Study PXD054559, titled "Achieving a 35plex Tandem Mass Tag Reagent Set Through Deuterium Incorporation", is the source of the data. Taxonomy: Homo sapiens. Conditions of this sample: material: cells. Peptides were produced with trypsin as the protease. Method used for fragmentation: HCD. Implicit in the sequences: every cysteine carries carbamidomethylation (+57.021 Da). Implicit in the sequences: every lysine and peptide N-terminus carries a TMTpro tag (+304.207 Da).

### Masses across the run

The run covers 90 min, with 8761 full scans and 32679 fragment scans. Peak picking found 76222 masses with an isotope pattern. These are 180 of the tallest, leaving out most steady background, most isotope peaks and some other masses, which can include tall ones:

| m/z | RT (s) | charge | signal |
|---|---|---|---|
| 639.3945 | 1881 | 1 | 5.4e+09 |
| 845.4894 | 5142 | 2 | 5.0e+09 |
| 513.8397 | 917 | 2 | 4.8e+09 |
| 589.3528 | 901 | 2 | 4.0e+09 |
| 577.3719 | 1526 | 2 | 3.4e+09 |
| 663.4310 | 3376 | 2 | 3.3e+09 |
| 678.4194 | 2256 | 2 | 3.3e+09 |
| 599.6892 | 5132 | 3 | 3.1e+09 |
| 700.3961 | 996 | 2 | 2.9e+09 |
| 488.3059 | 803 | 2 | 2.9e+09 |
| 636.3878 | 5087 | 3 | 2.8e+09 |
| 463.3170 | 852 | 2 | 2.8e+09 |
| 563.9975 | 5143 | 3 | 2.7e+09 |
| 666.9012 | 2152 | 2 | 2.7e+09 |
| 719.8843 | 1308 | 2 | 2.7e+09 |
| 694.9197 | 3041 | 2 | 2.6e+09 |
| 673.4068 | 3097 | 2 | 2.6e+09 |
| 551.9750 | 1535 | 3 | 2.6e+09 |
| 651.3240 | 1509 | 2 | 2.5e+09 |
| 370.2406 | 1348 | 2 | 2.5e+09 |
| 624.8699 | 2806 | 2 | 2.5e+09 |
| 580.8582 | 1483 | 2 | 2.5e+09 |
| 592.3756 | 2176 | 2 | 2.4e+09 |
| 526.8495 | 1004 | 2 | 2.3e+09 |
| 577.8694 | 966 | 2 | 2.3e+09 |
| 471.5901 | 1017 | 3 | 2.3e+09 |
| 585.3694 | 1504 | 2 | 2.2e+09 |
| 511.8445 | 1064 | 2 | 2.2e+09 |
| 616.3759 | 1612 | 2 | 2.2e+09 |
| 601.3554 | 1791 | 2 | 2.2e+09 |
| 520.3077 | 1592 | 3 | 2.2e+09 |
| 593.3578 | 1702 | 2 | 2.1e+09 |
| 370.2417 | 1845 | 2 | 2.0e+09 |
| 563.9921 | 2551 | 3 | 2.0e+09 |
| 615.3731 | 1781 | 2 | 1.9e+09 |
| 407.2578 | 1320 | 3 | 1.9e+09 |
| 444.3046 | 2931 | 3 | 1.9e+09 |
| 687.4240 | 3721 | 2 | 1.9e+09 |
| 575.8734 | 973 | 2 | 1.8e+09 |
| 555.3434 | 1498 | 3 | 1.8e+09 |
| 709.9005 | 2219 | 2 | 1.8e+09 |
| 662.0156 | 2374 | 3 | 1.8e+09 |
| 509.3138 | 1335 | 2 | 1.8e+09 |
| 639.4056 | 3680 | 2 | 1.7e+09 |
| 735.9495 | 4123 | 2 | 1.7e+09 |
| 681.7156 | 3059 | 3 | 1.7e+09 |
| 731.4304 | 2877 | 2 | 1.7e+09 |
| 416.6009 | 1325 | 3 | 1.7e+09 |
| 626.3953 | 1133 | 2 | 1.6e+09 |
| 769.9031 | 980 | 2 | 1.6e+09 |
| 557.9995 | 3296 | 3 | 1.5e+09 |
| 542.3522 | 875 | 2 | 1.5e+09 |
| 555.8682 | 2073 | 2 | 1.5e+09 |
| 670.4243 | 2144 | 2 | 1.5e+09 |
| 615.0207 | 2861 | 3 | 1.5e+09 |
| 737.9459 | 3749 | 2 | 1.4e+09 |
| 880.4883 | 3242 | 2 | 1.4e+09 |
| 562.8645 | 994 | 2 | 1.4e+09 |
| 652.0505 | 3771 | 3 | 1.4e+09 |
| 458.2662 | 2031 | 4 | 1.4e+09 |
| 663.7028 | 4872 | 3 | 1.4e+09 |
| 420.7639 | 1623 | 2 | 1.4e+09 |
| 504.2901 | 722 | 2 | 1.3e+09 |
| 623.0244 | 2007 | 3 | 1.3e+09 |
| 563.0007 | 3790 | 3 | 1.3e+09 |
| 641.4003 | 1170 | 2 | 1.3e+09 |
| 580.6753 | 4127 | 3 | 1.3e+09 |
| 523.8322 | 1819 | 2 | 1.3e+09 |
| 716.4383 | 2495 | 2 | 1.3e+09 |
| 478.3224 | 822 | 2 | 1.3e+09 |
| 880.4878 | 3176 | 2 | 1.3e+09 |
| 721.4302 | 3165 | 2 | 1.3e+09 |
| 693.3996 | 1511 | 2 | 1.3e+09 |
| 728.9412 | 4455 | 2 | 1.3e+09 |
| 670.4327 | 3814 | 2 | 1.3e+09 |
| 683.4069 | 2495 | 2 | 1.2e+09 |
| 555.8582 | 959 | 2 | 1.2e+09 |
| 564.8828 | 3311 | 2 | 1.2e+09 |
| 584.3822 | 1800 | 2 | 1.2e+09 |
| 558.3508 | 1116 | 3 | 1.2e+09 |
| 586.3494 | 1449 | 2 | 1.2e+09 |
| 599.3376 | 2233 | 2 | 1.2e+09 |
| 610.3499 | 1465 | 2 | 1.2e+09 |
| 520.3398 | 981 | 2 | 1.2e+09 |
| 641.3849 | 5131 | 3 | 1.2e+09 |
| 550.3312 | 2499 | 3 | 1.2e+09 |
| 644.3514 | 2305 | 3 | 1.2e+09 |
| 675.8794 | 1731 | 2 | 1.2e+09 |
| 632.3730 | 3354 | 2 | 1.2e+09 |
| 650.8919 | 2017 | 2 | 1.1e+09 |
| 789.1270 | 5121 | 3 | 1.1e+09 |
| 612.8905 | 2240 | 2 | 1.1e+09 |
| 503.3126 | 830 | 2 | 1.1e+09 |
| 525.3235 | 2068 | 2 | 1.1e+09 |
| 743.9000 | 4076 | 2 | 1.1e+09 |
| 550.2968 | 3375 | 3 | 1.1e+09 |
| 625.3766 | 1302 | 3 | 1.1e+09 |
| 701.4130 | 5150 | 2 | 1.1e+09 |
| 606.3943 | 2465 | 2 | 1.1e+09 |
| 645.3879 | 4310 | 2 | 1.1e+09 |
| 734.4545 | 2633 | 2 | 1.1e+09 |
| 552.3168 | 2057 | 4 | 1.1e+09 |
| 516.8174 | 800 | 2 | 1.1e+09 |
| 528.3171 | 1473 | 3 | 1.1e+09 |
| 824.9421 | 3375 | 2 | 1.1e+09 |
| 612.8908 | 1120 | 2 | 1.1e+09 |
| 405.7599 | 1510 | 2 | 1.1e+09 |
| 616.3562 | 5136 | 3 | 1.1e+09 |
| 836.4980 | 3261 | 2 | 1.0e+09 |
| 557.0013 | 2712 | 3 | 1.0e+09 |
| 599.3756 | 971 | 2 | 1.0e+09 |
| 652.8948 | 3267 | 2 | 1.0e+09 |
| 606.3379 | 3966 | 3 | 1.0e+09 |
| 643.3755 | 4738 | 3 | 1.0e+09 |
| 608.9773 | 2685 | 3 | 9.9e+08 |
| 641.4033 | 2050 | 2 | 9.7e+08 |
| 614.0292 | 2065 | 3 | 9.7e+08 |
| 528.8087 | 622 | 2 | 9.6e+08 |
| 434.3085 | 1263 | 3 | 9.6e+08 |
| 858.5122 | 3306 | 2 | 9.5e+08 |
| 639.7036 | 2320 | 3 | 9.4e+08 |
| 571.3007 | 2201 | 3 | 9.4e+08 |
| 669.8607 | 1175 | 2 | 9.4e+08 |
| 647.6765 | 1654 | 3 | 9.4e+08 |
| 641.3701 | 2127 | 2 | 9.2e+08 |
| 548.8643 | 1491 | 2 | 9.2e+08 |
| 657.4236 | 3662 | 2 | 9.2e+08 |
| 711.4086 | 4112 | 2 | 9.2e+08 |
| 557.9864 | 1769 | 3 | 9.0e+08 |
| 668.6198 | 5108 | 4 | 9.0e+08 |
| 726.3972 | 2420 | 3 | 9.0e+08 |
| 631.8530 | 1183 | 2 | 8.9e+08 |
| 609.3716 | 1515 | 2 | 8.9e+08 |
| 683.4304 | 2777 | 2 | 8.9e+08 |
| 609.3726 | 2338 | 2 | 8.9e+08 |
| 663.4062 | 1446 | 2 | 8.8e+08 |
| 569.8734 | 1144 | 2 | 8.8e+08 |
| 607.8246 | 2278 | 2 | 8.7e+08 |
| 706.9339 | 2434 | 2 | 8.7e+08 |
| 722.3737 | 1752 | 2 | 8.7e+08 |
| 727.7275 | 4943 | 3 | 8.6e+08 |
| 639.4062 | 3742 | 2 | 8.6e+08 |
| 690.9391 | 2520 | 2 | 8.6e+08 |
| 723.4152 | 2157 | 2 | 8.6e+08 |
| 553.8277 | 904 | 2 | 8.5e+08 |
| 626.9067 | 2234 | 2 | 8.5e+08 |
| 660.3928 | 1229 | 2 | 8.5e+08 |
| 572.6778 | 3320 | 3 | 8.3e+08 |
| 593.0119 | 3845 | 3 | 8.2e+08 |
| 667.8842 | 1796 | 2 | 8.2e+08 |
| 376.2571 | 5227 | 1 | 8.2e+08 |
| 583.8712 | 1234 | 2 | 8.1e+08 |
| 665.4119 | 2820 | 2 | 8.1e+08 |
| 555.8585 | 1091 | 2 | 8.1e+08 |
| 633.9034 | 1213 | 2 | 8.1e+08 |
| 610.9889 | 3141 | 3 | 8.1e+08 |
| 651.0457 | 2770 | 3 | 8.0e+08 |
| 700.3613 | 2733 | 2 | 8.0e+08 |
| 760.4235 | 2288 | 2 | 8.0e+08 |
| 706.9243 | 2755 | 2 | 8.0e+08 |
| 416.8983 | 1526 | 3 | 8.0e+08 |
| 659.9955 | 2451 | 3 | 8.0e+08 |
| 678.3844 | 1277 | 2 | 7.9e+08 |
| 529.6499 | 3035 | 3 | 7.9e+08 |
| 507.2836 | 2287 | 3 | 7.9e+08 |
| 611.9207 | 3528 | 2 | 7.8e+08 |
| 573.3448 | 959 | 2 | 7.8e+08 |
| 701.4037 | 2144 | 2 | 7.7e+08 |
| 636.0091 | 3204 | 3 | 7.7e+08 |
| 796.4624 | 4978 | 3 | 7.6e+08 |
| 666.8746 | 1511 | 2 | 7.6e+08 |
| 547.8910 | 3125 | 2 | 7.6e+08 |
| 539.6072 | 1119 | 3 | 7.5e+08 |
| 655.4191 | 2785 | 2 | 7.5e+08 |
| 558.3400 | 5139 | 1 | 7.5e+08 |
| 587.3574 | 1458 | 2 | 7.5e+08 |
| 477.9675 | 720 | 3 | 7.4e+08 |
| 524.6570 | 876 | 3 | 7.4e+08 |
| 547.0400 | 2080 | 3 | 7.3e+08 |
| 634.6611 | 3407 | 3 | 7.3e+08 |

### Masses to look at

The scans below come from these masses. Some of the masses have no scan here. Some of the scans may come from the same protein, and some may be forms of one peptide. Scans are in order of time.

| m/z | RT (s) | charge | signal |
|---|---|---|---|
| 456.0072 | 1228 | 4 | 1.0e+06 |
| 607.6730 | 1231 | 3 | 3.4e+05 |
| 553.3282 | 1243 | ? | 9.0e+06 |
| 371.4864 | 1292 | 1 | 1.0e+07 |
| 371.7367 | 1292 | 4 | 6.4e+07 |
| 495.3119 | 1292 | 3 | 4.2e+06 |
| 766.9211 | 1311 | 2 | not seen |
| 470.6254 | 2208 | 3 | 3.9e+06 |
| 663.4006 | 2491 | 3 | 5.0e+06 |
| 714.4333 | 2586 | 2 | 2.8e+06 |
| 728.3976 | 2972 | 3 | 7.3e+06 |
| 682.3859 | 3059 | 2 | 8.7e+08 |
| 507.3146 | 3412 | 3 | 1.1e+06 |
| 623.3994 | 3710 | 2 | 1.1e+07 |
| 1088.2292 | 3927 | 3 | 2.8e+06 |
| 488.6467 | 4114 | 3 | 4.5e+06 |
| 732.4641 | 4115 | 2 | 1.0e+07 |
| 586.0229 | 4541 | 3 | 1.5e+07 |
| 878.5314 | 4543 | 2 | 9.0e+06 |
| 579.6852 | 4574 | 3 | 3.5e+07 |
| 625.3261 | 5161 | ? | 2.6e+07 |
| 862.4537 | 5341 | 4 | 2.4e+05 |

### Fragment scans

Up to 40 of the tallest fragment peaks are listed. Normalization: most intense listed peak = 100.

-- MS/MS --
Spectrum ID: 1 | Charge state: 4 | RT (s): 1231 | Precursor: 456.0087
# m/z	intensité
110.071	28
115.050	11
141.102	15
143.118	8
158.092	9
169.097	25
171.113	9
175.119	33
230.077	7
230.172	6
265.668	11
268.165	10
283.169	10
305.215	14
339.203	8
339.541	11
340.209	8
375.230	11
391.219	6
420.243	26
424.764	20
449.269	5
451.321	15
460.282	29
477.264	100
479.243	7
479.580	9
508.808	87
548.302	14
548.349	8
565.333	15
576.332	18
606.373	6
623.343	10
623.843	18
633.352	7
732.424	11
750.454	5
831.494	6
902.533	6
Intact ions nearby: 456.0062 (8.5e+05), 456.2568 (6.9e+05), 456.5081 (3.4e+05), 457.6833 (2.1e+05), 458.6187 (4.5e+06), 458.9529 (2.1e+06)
Rank 1: DGVGGDPAVALPHRR
Assignment confidence: 99%
Could also be: none found
Peak annotations:
477.264	b2
508.808	y9(2+)
175.119	y1
460.282	y8(2+)
110.071	H immonium
420.243	b1
169.097	internal PA
424.764	y7(2+)
576.332	b3
141.102	internal PA-CO
565.333	y4
305.215	whole tag
548.302	y4-NH3
732.424	y6-NH3
375.230	y6(2+)
339.541	y9(3+)
115.050	internal GG
268.165	internal PAV
623.343	y12(2+)
283.169	y4(2+)
171.113	internal AV
158.092	y1-NH3
143.118	internal AV-CO
339.203	internal PAVA
230.077	internal GGD
633.352	b4
391.219	internal PHR
831.494	y7-NH3
902.533	y8-NH3
449.269	a2

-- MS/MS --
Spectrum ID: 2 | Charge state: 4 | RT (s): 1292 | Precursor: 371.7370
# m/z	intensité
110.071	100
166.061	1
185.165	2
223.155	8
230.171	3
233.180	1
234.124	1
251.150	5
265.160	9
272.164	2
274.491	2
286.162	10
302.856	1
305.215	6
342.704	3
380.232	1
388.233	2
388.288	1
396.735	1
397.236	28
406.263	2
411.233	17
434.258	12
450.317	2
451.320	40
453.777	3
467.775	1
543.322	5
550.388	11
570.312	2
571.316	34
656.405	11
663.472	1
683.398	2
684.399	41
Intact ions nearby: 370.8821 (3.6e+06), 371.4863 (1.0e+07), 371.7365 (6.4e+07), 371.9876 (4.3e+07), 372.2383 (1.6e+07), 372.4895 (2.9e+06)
Rank 1: EHLHIVK
Assignment confidence: 99%
Could also be: none found
Peak annotations:
110.071	H immonium
684.399	b3
451.320	y1
571.316	b2
411.233	b4(2+)
434.258	b1
656.405	a3
550.388	y2
286.162	b2(2+)
223.155	internal HL-CO
305.215	whole tag
543.322	a2
251.150	internal HL
342.704	b3(2+)
406.263	a1
274.491	b4(3+)
663.472	y3
467.775	b5(2+)

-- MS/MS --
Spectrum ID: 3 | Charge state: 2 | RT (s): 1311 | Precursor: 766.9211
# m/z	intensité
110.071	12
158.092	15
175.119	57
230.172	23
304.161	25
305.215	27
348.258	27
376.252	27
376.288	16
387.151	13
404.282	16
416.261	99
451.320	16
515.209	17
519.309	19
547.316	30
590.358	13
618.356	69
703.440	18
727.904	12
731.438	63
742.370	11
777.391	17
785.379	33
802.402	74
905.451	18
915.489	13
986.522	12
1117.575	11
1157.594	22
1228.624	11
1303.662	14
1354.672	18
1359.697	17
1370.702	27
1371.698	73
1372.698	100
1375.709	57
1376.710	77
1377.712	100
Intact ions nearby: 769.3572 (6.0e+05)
Rank 1: AGNAIPSSDQIR
Assignment confidence: 99%
Could also be: none found
Peak annotations:
416.261	y3
802.402	y7
618.356	b4
731.438	b5
175.119	y1
785.379	y7-NH3
547.316	b3
376.252	b1
348.258	a1
305.215	whole tag
1157.594	y11
703.440	a5
515.209	internal PSSDQ
158.092	y1-NH3
590.358	a4
915.489	y8
387.151	internal PSSD
986.522	y9
1228.624	b10-NH3
1117.575	b9

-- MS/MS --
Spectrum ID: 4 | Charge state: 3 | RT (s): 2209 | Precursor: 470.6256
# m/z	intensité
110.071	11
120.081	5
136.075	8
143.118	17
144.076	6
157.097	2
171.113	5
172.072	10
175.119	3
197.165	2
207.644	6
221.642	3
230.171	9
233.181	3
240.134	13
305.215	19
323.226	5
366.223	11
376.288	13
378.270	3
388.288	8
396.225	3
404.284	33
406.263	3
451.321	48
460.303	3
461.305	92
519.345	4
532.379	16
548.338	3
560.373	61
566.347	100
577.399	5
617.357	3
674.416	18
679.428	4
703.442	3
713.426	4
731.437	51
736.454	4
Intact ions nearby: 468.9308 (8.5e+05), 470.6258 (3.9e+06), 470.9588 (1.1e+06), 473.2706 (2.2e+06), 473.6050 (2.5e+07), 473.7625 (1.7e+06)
Rank 1: VGVNGLDK
Assignment confidence: 99%
Could also be: none found
Peak annotations:
566.347	y2
461.305	b2
560.373	b3
731.437	b5
451.321	y1
404.284	b1
305.215	whole tag
674.416	b4
143.118	internal GL-CO
532.379	a3
376.288	a1
172.072	internal NG
144.076	internal NG-CO
171.113	internal GL
679.428	y3
713.426	b5-H2O
736.454	y4
703.442	a5
548.338	y2-H2O
157.097	internal GV

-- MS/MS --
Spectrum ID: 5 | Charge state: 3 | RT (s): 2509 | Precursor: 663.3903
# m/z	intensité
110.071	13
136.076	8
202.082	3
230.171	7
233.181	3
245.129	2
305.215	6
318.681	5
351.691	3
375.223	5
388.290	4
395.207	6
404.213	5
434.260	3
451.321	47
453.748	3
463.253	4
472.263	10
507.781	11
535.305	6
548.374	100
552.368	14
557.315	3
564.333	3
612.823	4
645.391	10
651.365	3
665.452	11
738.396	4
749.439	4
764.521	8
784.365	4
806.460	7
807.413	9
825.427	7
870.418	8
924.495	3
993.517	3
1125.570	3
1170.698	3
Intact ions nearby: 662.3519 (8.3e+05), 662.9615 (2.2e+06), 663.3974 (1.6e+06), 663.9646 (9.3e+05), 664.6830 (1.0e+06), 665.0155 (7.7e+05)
Rank 1: SATSSSVSNVVITK
Assignment confidence: 99%
Could also be: none found
Peak annotations:
451.321	y1
552.368	y2
665.452	y3
807.413	b6-H2O
764.521	y4
825.427	b6
305.215	whole tag
738.396	b5
564.333	b3
924.495	b7
1125.570	b9
651.365	b4
993.517	b8-H2O

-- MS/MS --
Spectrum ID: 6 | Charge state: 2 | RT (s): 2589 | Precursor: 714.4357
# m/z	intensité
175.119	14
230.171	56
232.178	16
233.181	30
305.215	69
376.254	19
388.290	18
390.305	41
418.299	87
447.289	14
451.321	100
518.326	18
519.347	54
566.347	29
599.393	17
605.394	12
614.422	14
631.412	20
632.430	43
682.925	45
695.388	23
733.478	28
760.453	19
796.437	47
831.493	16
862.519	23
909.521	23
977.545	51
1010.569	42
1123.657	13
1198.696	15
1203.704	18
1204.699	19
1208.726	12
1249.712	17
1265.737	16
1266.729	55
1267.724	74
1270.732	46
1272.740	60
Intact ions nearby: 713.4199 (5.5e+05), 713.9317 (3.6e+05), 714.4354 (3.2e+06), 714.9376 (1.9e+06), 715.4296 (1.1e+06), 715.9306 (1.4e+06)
Rank 1: LTLTEDK
Assignment confidence: 99%
Could also be: none found
Peak annotations:
451.321	y1
418.299	b1
305.215	whole tag
519.347	b2
977.545	b6
796.437	y4
632.430	b3
1010.569	y6
390.305	a1
566.347	y2
733.478	b4
695.388	y3
862.519	b5
909.521	y5
614.422	b3-H2O

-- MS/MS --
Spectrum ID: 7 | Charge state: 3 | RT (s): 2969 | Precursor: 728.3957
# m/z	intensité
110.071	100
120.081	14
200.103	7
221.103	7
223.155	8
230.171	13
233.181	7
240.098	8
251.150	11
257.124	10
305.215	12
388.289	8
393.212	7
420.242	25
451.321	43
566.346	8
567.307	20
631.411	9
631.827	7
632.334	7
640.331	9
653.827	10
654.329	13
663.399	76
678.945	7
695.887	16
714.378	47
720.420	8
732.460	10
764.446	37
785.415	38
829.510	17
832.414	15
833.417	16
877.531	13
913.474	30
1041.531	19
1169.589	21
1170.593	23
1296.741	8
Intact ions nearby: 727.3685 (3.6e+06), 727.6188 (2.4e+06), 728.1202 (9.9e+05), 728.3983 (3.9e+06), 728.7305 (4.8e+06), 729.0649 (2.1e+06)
Rank 1: DFFAQQQHLTPDK
Assignment confidence: 99%
Could also be: none found
Peak annotations:
110.071	H immonium
663.399	y3
714.378	b3
451.321	y1
785.415	b4
764.446	y4
913.474	b5
420.242	b1
1170.593	b7+i
1169.589	b7
567.307	b2
1041.531	b6
120.081	F immonium
877.531	y5
654.329	b8(2+)+i
305.215	whole tag
251.150	internal HL
653.827	b8(2+)
257.124	internal QQ
566.346	y2
223.155	internal HL-CO
200.103	internal AQ

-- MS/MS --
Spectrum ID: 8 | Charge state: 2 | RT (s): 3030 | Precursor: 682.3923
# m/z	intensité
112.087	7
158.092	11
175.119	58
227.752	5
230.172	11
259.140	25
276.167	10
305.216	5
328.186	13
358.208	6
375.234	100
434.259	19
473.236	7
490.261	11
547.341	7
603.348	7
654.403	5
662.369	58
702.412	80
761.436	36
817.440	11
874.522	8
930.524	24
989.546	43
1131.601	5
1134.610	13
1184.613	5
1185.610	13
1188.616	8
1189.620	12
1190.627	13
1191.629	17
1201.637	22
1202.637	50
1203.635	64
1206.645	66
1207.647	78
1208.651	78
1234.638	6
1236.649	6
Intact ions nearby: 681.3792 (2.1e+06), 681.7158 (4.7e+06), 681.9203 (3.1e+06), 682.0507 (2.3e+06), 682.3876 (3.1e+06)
Rank 1: EIDVIDVTR
Assignment confidence: 99%
Could also be: none found
Peak annotations:
375.234	y3
702.412	y6
662.369	b3
175.119	y1
989.546	b6
761.436	b4
259.140	y2-NH3
930.524	y8
434.259	b1
328.186	internal IDV
490.261	y4
817.440	y7
158.092	y1-NH3
276.167	y2
874.522	b5
547.341	b2
112.087	R-NH3 immonium
473.236	y4-NH3
603.348	y5
358.208	y3-NH3
305.216	whole tag

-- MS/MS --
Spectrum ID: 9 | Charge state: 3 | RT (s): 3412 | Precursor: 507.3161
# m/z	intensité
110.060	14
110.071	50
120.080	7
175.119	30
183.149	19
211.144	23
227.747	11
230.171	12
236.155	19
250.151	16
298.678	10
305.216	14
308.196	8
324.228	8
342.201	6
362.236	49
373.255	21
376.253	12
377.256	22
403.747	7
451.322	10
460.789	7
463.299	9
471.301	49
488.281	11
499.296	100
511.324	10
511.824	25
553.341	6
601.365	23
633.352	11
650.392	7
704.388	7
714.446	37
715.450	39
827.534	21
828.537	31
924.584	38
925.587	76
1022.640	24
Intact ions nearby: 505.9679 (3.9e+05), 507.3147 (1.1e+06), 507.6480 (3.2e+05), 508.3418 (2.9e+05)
Rank 1: GHPPLLLDVVR
Assignment confidence: 99%
Could also be: none found
Peak annotations:
499.296	b2
110.071	H immonium
471.301	a2
362.236	b1
924.584	y8
714.446	y6
175.119	y1
211.144	internal PL
601.365	y5
373.255	y3
827.534	y7
183.149	internal PL-CO
250.151	b2(2+)
305.216	whole tag
488.281	y4
298.678	b3(2+)
511.324	y9(2+)
324.228	internal PLL
308.196	internal PPL
403.747	b5(2+)
342.201	internal LLD

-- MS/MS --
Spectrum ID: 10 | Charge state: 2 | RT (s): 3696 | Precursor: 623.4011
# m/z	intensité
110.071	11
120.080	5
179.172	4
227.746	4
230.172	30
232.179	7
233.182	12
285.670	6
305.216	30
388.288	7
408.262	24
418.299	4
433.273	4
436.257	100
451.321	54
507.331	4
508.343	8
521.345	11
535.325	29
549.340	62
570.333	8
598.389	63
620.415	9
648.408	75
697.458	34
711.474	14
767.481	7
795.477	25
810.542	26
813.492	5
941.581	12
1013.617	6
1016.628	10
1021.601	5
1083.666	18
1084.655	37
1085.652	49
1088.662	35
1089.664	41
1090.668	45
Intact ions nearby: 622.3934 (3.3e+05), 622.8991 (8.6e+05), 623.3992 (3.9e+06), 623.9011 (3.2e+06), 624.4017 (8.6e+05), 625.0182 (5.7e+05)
Rank 1: no confident match

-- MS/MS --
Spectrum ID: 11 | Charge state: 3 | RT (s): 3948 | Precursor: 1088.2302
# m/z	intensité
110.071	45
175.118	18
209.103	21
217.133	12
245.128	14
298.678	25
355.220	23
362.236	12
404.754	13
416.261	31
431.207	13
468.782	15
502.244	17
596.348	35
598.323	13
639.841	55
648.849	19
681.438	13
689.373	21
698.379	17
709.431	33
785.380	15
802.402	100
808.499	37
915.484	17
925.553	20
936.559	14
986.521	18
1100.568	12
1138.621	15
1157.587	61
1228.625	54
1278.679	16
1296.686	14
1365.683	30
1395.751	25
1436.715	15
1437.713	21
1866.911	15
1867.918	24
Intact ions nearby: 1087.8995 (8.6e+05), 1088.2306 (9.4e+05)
Rank 1: GPHLVQSDGTVPFWAHAGNAIPSSDQIR picked at isotope +1
Assignment confidence: 99%
Could also be: none found
Peak annotations:
802.402	y7
1157.587	y11
639.841	b10-H2O(2+)
1228.625	y12
110.071	H immonium
808.499	b5
596.348	b3
709.431	b4
416.261	y3
1365.683	y13
1395.751	b11
298.678	b3(2+)
1867.918	y17+i
355.220	b4(2+)
689.373	b11-H2O(2+)
209.103	internal AH
1437.713	y14+i
648.849	b10(2+)
175.118	y1
986.521	y9
698.379	b11(2+)
502.244	internal PFWA
915.484	y8
1278.679	b10-H2O
1436.715	y14
785.380	y7-NH3
1866.911	y17
1138.621	b8
468.782	b6(2+)
245.128	internal PF
1296.686	b10
936.559	b6
681.438	a4
404.754	b5(2+)
598.323	b9(2+)
431.207	internal PFW
217.133	internal PF-CO
362.236	b1
1100.568	y10

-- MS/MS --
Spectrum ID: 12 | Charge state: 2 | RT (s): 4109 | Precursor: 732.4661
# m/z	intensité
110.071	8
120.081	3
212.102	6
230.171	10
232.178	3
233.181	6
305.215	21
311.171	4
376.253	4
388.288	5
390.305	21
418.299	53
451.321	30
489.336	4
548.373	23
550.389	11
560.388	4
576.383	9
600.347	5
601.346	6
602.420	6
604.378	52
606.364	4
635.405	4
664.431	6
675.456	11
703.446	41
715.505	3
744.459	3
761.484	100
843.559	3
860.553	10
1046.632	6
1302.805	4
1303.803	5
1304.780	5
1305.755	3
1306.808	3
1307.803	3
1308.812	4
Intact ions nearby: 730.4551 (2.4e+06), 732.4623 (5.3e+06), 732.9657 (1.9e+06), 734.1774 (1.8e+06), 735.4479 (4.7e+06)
Rank 1: IWVPNVK
Assignment confidence: 99%
Could also be: none found
Peak annotations:
761.484	y4
418.299	b1
604.378	b2
703.446	b3
451.321	y1
390.305	a1
305.215	whole tag
550.389	y2
675.456	a3
860.553	y5
576.383	a2
664.431	y3
212.102	internal PN
1046.632	y6
311.171	internal VPN
744.459	y4-NH3

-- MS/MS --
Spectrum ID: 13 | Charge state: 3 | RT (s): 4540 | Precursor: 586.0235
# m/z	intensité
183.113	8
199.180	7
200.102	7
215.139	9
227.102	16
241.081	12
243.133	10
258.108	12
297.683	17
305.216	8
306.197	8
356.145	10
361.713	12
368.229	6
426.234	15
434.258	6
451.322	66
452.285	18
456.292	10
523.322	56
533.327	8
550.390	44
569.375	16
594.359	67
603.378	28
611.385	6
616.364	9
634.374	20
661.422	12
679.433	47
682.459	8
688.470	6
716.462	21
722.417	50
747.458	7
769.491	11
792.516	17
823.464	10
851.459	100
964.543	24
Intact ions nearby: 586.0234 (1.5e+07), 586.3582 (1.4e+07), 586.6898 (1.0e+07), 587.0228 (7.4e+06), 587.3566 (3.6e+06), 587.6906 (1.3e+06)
Rank 1: FAAQELIEVK
Assignment confidence: 99%
Could also be: none found
Peak annotations:
851.459	b5
594.359	b3
451.322	y1
523.322	b2
722.417	b4
679.433	y3
550.390	y2
964.543	b6
452.285	b1
792.516	y4
258.108	internal QE
661.422	y3-H2O
243.133	internal EL
823.464	a5
215.139	internal EL-CO
305.216	whole tag
200.102	internal AQ

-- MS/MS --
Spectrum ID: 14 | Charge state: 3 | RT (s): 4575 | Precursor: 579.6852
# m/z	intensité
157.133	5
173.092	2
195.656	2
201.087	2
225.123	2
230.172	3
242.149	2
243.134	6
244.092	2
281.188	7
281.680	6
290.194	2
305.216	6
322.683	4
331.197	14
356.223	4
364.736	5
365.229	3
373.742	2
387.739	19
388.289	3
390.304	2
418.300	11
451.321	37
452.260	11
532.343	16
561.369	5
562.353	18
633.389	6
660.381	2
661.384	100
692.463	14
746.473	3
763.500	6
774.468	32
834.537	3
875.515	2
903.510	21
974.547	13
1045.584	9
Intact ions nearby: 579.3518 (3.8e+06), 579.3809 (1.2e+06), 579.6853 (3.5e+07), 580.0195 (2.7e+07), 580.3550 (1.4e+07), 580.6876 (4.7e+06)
Rank 1: INELEAALQK
Assignment confidence: 99%
Could also be: none found
Peak annotations:
661.384	b3
451.321	y1
774.468	b4
903.510	b5
562.353	y2-NH3
532.343	b2
692.463	y3
974.547	b6
418.300	b1
1045.584	b7
243.134	internal EL
305.216	whole tag
633.389	a3
763.500	y4
281.680	y2-NH3(2+)
561.369	y2-H2O
746.473	y4-NH3
834.537	y5
201.087	internal EA
390.304	a1
660.381	y9(2+)
875.515	a5
242.149	internal LQ
290.194	y2(2+)
373.742	y4-NH3(2+)
244.092	internal NE
225.123	internal EL-H2O
173.092	internal EA-CO

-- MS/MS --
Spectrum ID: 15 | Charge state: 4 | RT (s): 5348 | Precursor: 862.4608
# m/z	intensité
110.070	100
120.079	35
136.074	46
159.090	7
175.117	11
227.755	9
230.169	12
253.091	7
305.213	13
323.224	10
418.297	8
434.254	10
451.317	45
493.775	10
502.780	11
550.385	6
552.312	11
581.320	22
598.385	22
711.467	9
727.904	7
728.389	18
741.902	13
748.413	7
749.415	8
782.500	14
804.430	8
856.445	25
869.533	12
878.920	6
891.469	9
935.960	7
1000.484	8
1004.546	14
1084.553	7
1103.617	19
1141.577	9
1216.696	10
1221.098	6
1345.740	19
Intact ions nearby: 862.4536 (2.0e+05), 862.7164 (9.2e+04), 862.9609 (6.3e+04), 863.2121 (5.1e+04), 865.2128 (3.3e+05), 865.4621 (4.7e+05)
Rank 1: EFFQIDGYVTDHIEVVQDHSALFK picked at isotope +1
Assignment confidence: 90%
Could also be: none found
Peak annotations:
110.070	H immonium
136.074	Y immonium
451.317	y1
120.079	F immonium
856.445	b4
581.320	b2
598.385	y2
1103.617	y7-H2O
728.389	b3
782.500	y4
305.213	whole tag
869.533	y5
552.312	y7-H2O(2+)
434.254	b1
711.467	y3
1141.577	b7
1084.553	b6
253.091	internal DH
878.920	b12(2+)

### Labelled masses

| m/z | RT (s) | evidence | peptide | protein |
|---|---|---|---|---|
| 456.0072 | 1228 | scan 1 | DGVGGDPAVALPHRR | LMAN1 |
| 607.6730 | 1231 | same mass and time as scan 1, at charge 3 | DGVGGDPAVALPHRR | LMAN1 |
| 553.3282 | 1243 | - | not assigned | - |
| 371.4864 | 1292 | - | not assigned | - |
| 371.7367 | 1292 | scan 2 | EHLHIVK | LMAN1 |
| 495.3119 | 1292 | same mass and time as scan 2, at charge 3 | EHLHIVK | LMAN1 |
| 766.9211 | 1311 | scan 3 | AGNAIPSSDQIR | LMAN1 |
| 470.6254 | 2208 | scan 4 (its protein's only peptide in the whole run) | VGVNGLDK | OSTF1 (rests on one peptide) |
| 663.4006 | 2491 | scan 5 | SATSSSVSNVVITK | EPS15 |
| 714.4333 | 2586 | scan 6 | LTLTEDK | POC1A (or a close relative) |
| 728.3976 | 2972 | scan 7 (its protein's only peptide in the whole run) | DFFAQQQHLTPDK | CIAO3 (rests on one peptide) |
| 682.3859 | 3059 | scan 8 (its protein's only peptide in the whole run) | EIDVIDVTR | PHF8 (rests on one peptide) |
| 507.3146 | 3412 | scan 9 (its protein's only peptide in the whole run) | GHPPLLLDVVR | PEX11B (rests on one peptide) |
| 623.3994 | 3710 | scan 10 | not assigned | - |
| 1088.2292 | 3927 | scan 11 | GPHLVQSDGTVPFWAHAGNAIPSSDQIR picked at isotope +1 | LMAN1 |
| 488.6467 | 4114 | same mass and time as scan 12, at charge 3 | IWVPNVK | POC1A |
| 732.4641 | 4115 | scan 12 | IWVPNVK | POC1A |
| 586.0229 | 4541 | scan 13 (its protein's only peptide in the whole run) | FAAQELIEVK | METTL3 (rests on one peptide) |
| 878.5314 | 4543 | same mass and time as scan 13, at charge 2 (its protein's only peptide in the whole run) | FAAQELIEVK | METTL3 (rests on one peptide) |
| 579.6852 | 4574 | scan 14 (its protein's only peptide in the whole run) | INELEAALQK | HOOK1 (rests on one peptide) |
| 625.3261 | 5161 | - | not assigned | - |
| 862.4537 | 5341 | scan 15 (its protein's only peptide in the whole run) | EFFQIDGYVTDHIEVVQDHSALFK picked at isotope +1 | KIFBP (rests on one peptide) |

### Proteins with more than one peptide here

- Scans 1, 2, 3 and 11: 4 peptides of Protein ERGIC-53 (LMAN1, P49257). These scans cover residues 31-45, 54-81 and 441-447 of its 510 residues.
- Scans 6 and 12: 2 peptides of POC1 centriolar protein homolog A (POC1A, Q8NBT0). These scans cover residues 87-93 and 384-390 of its 407 residues. 1 of the peptides could also come from a close relative.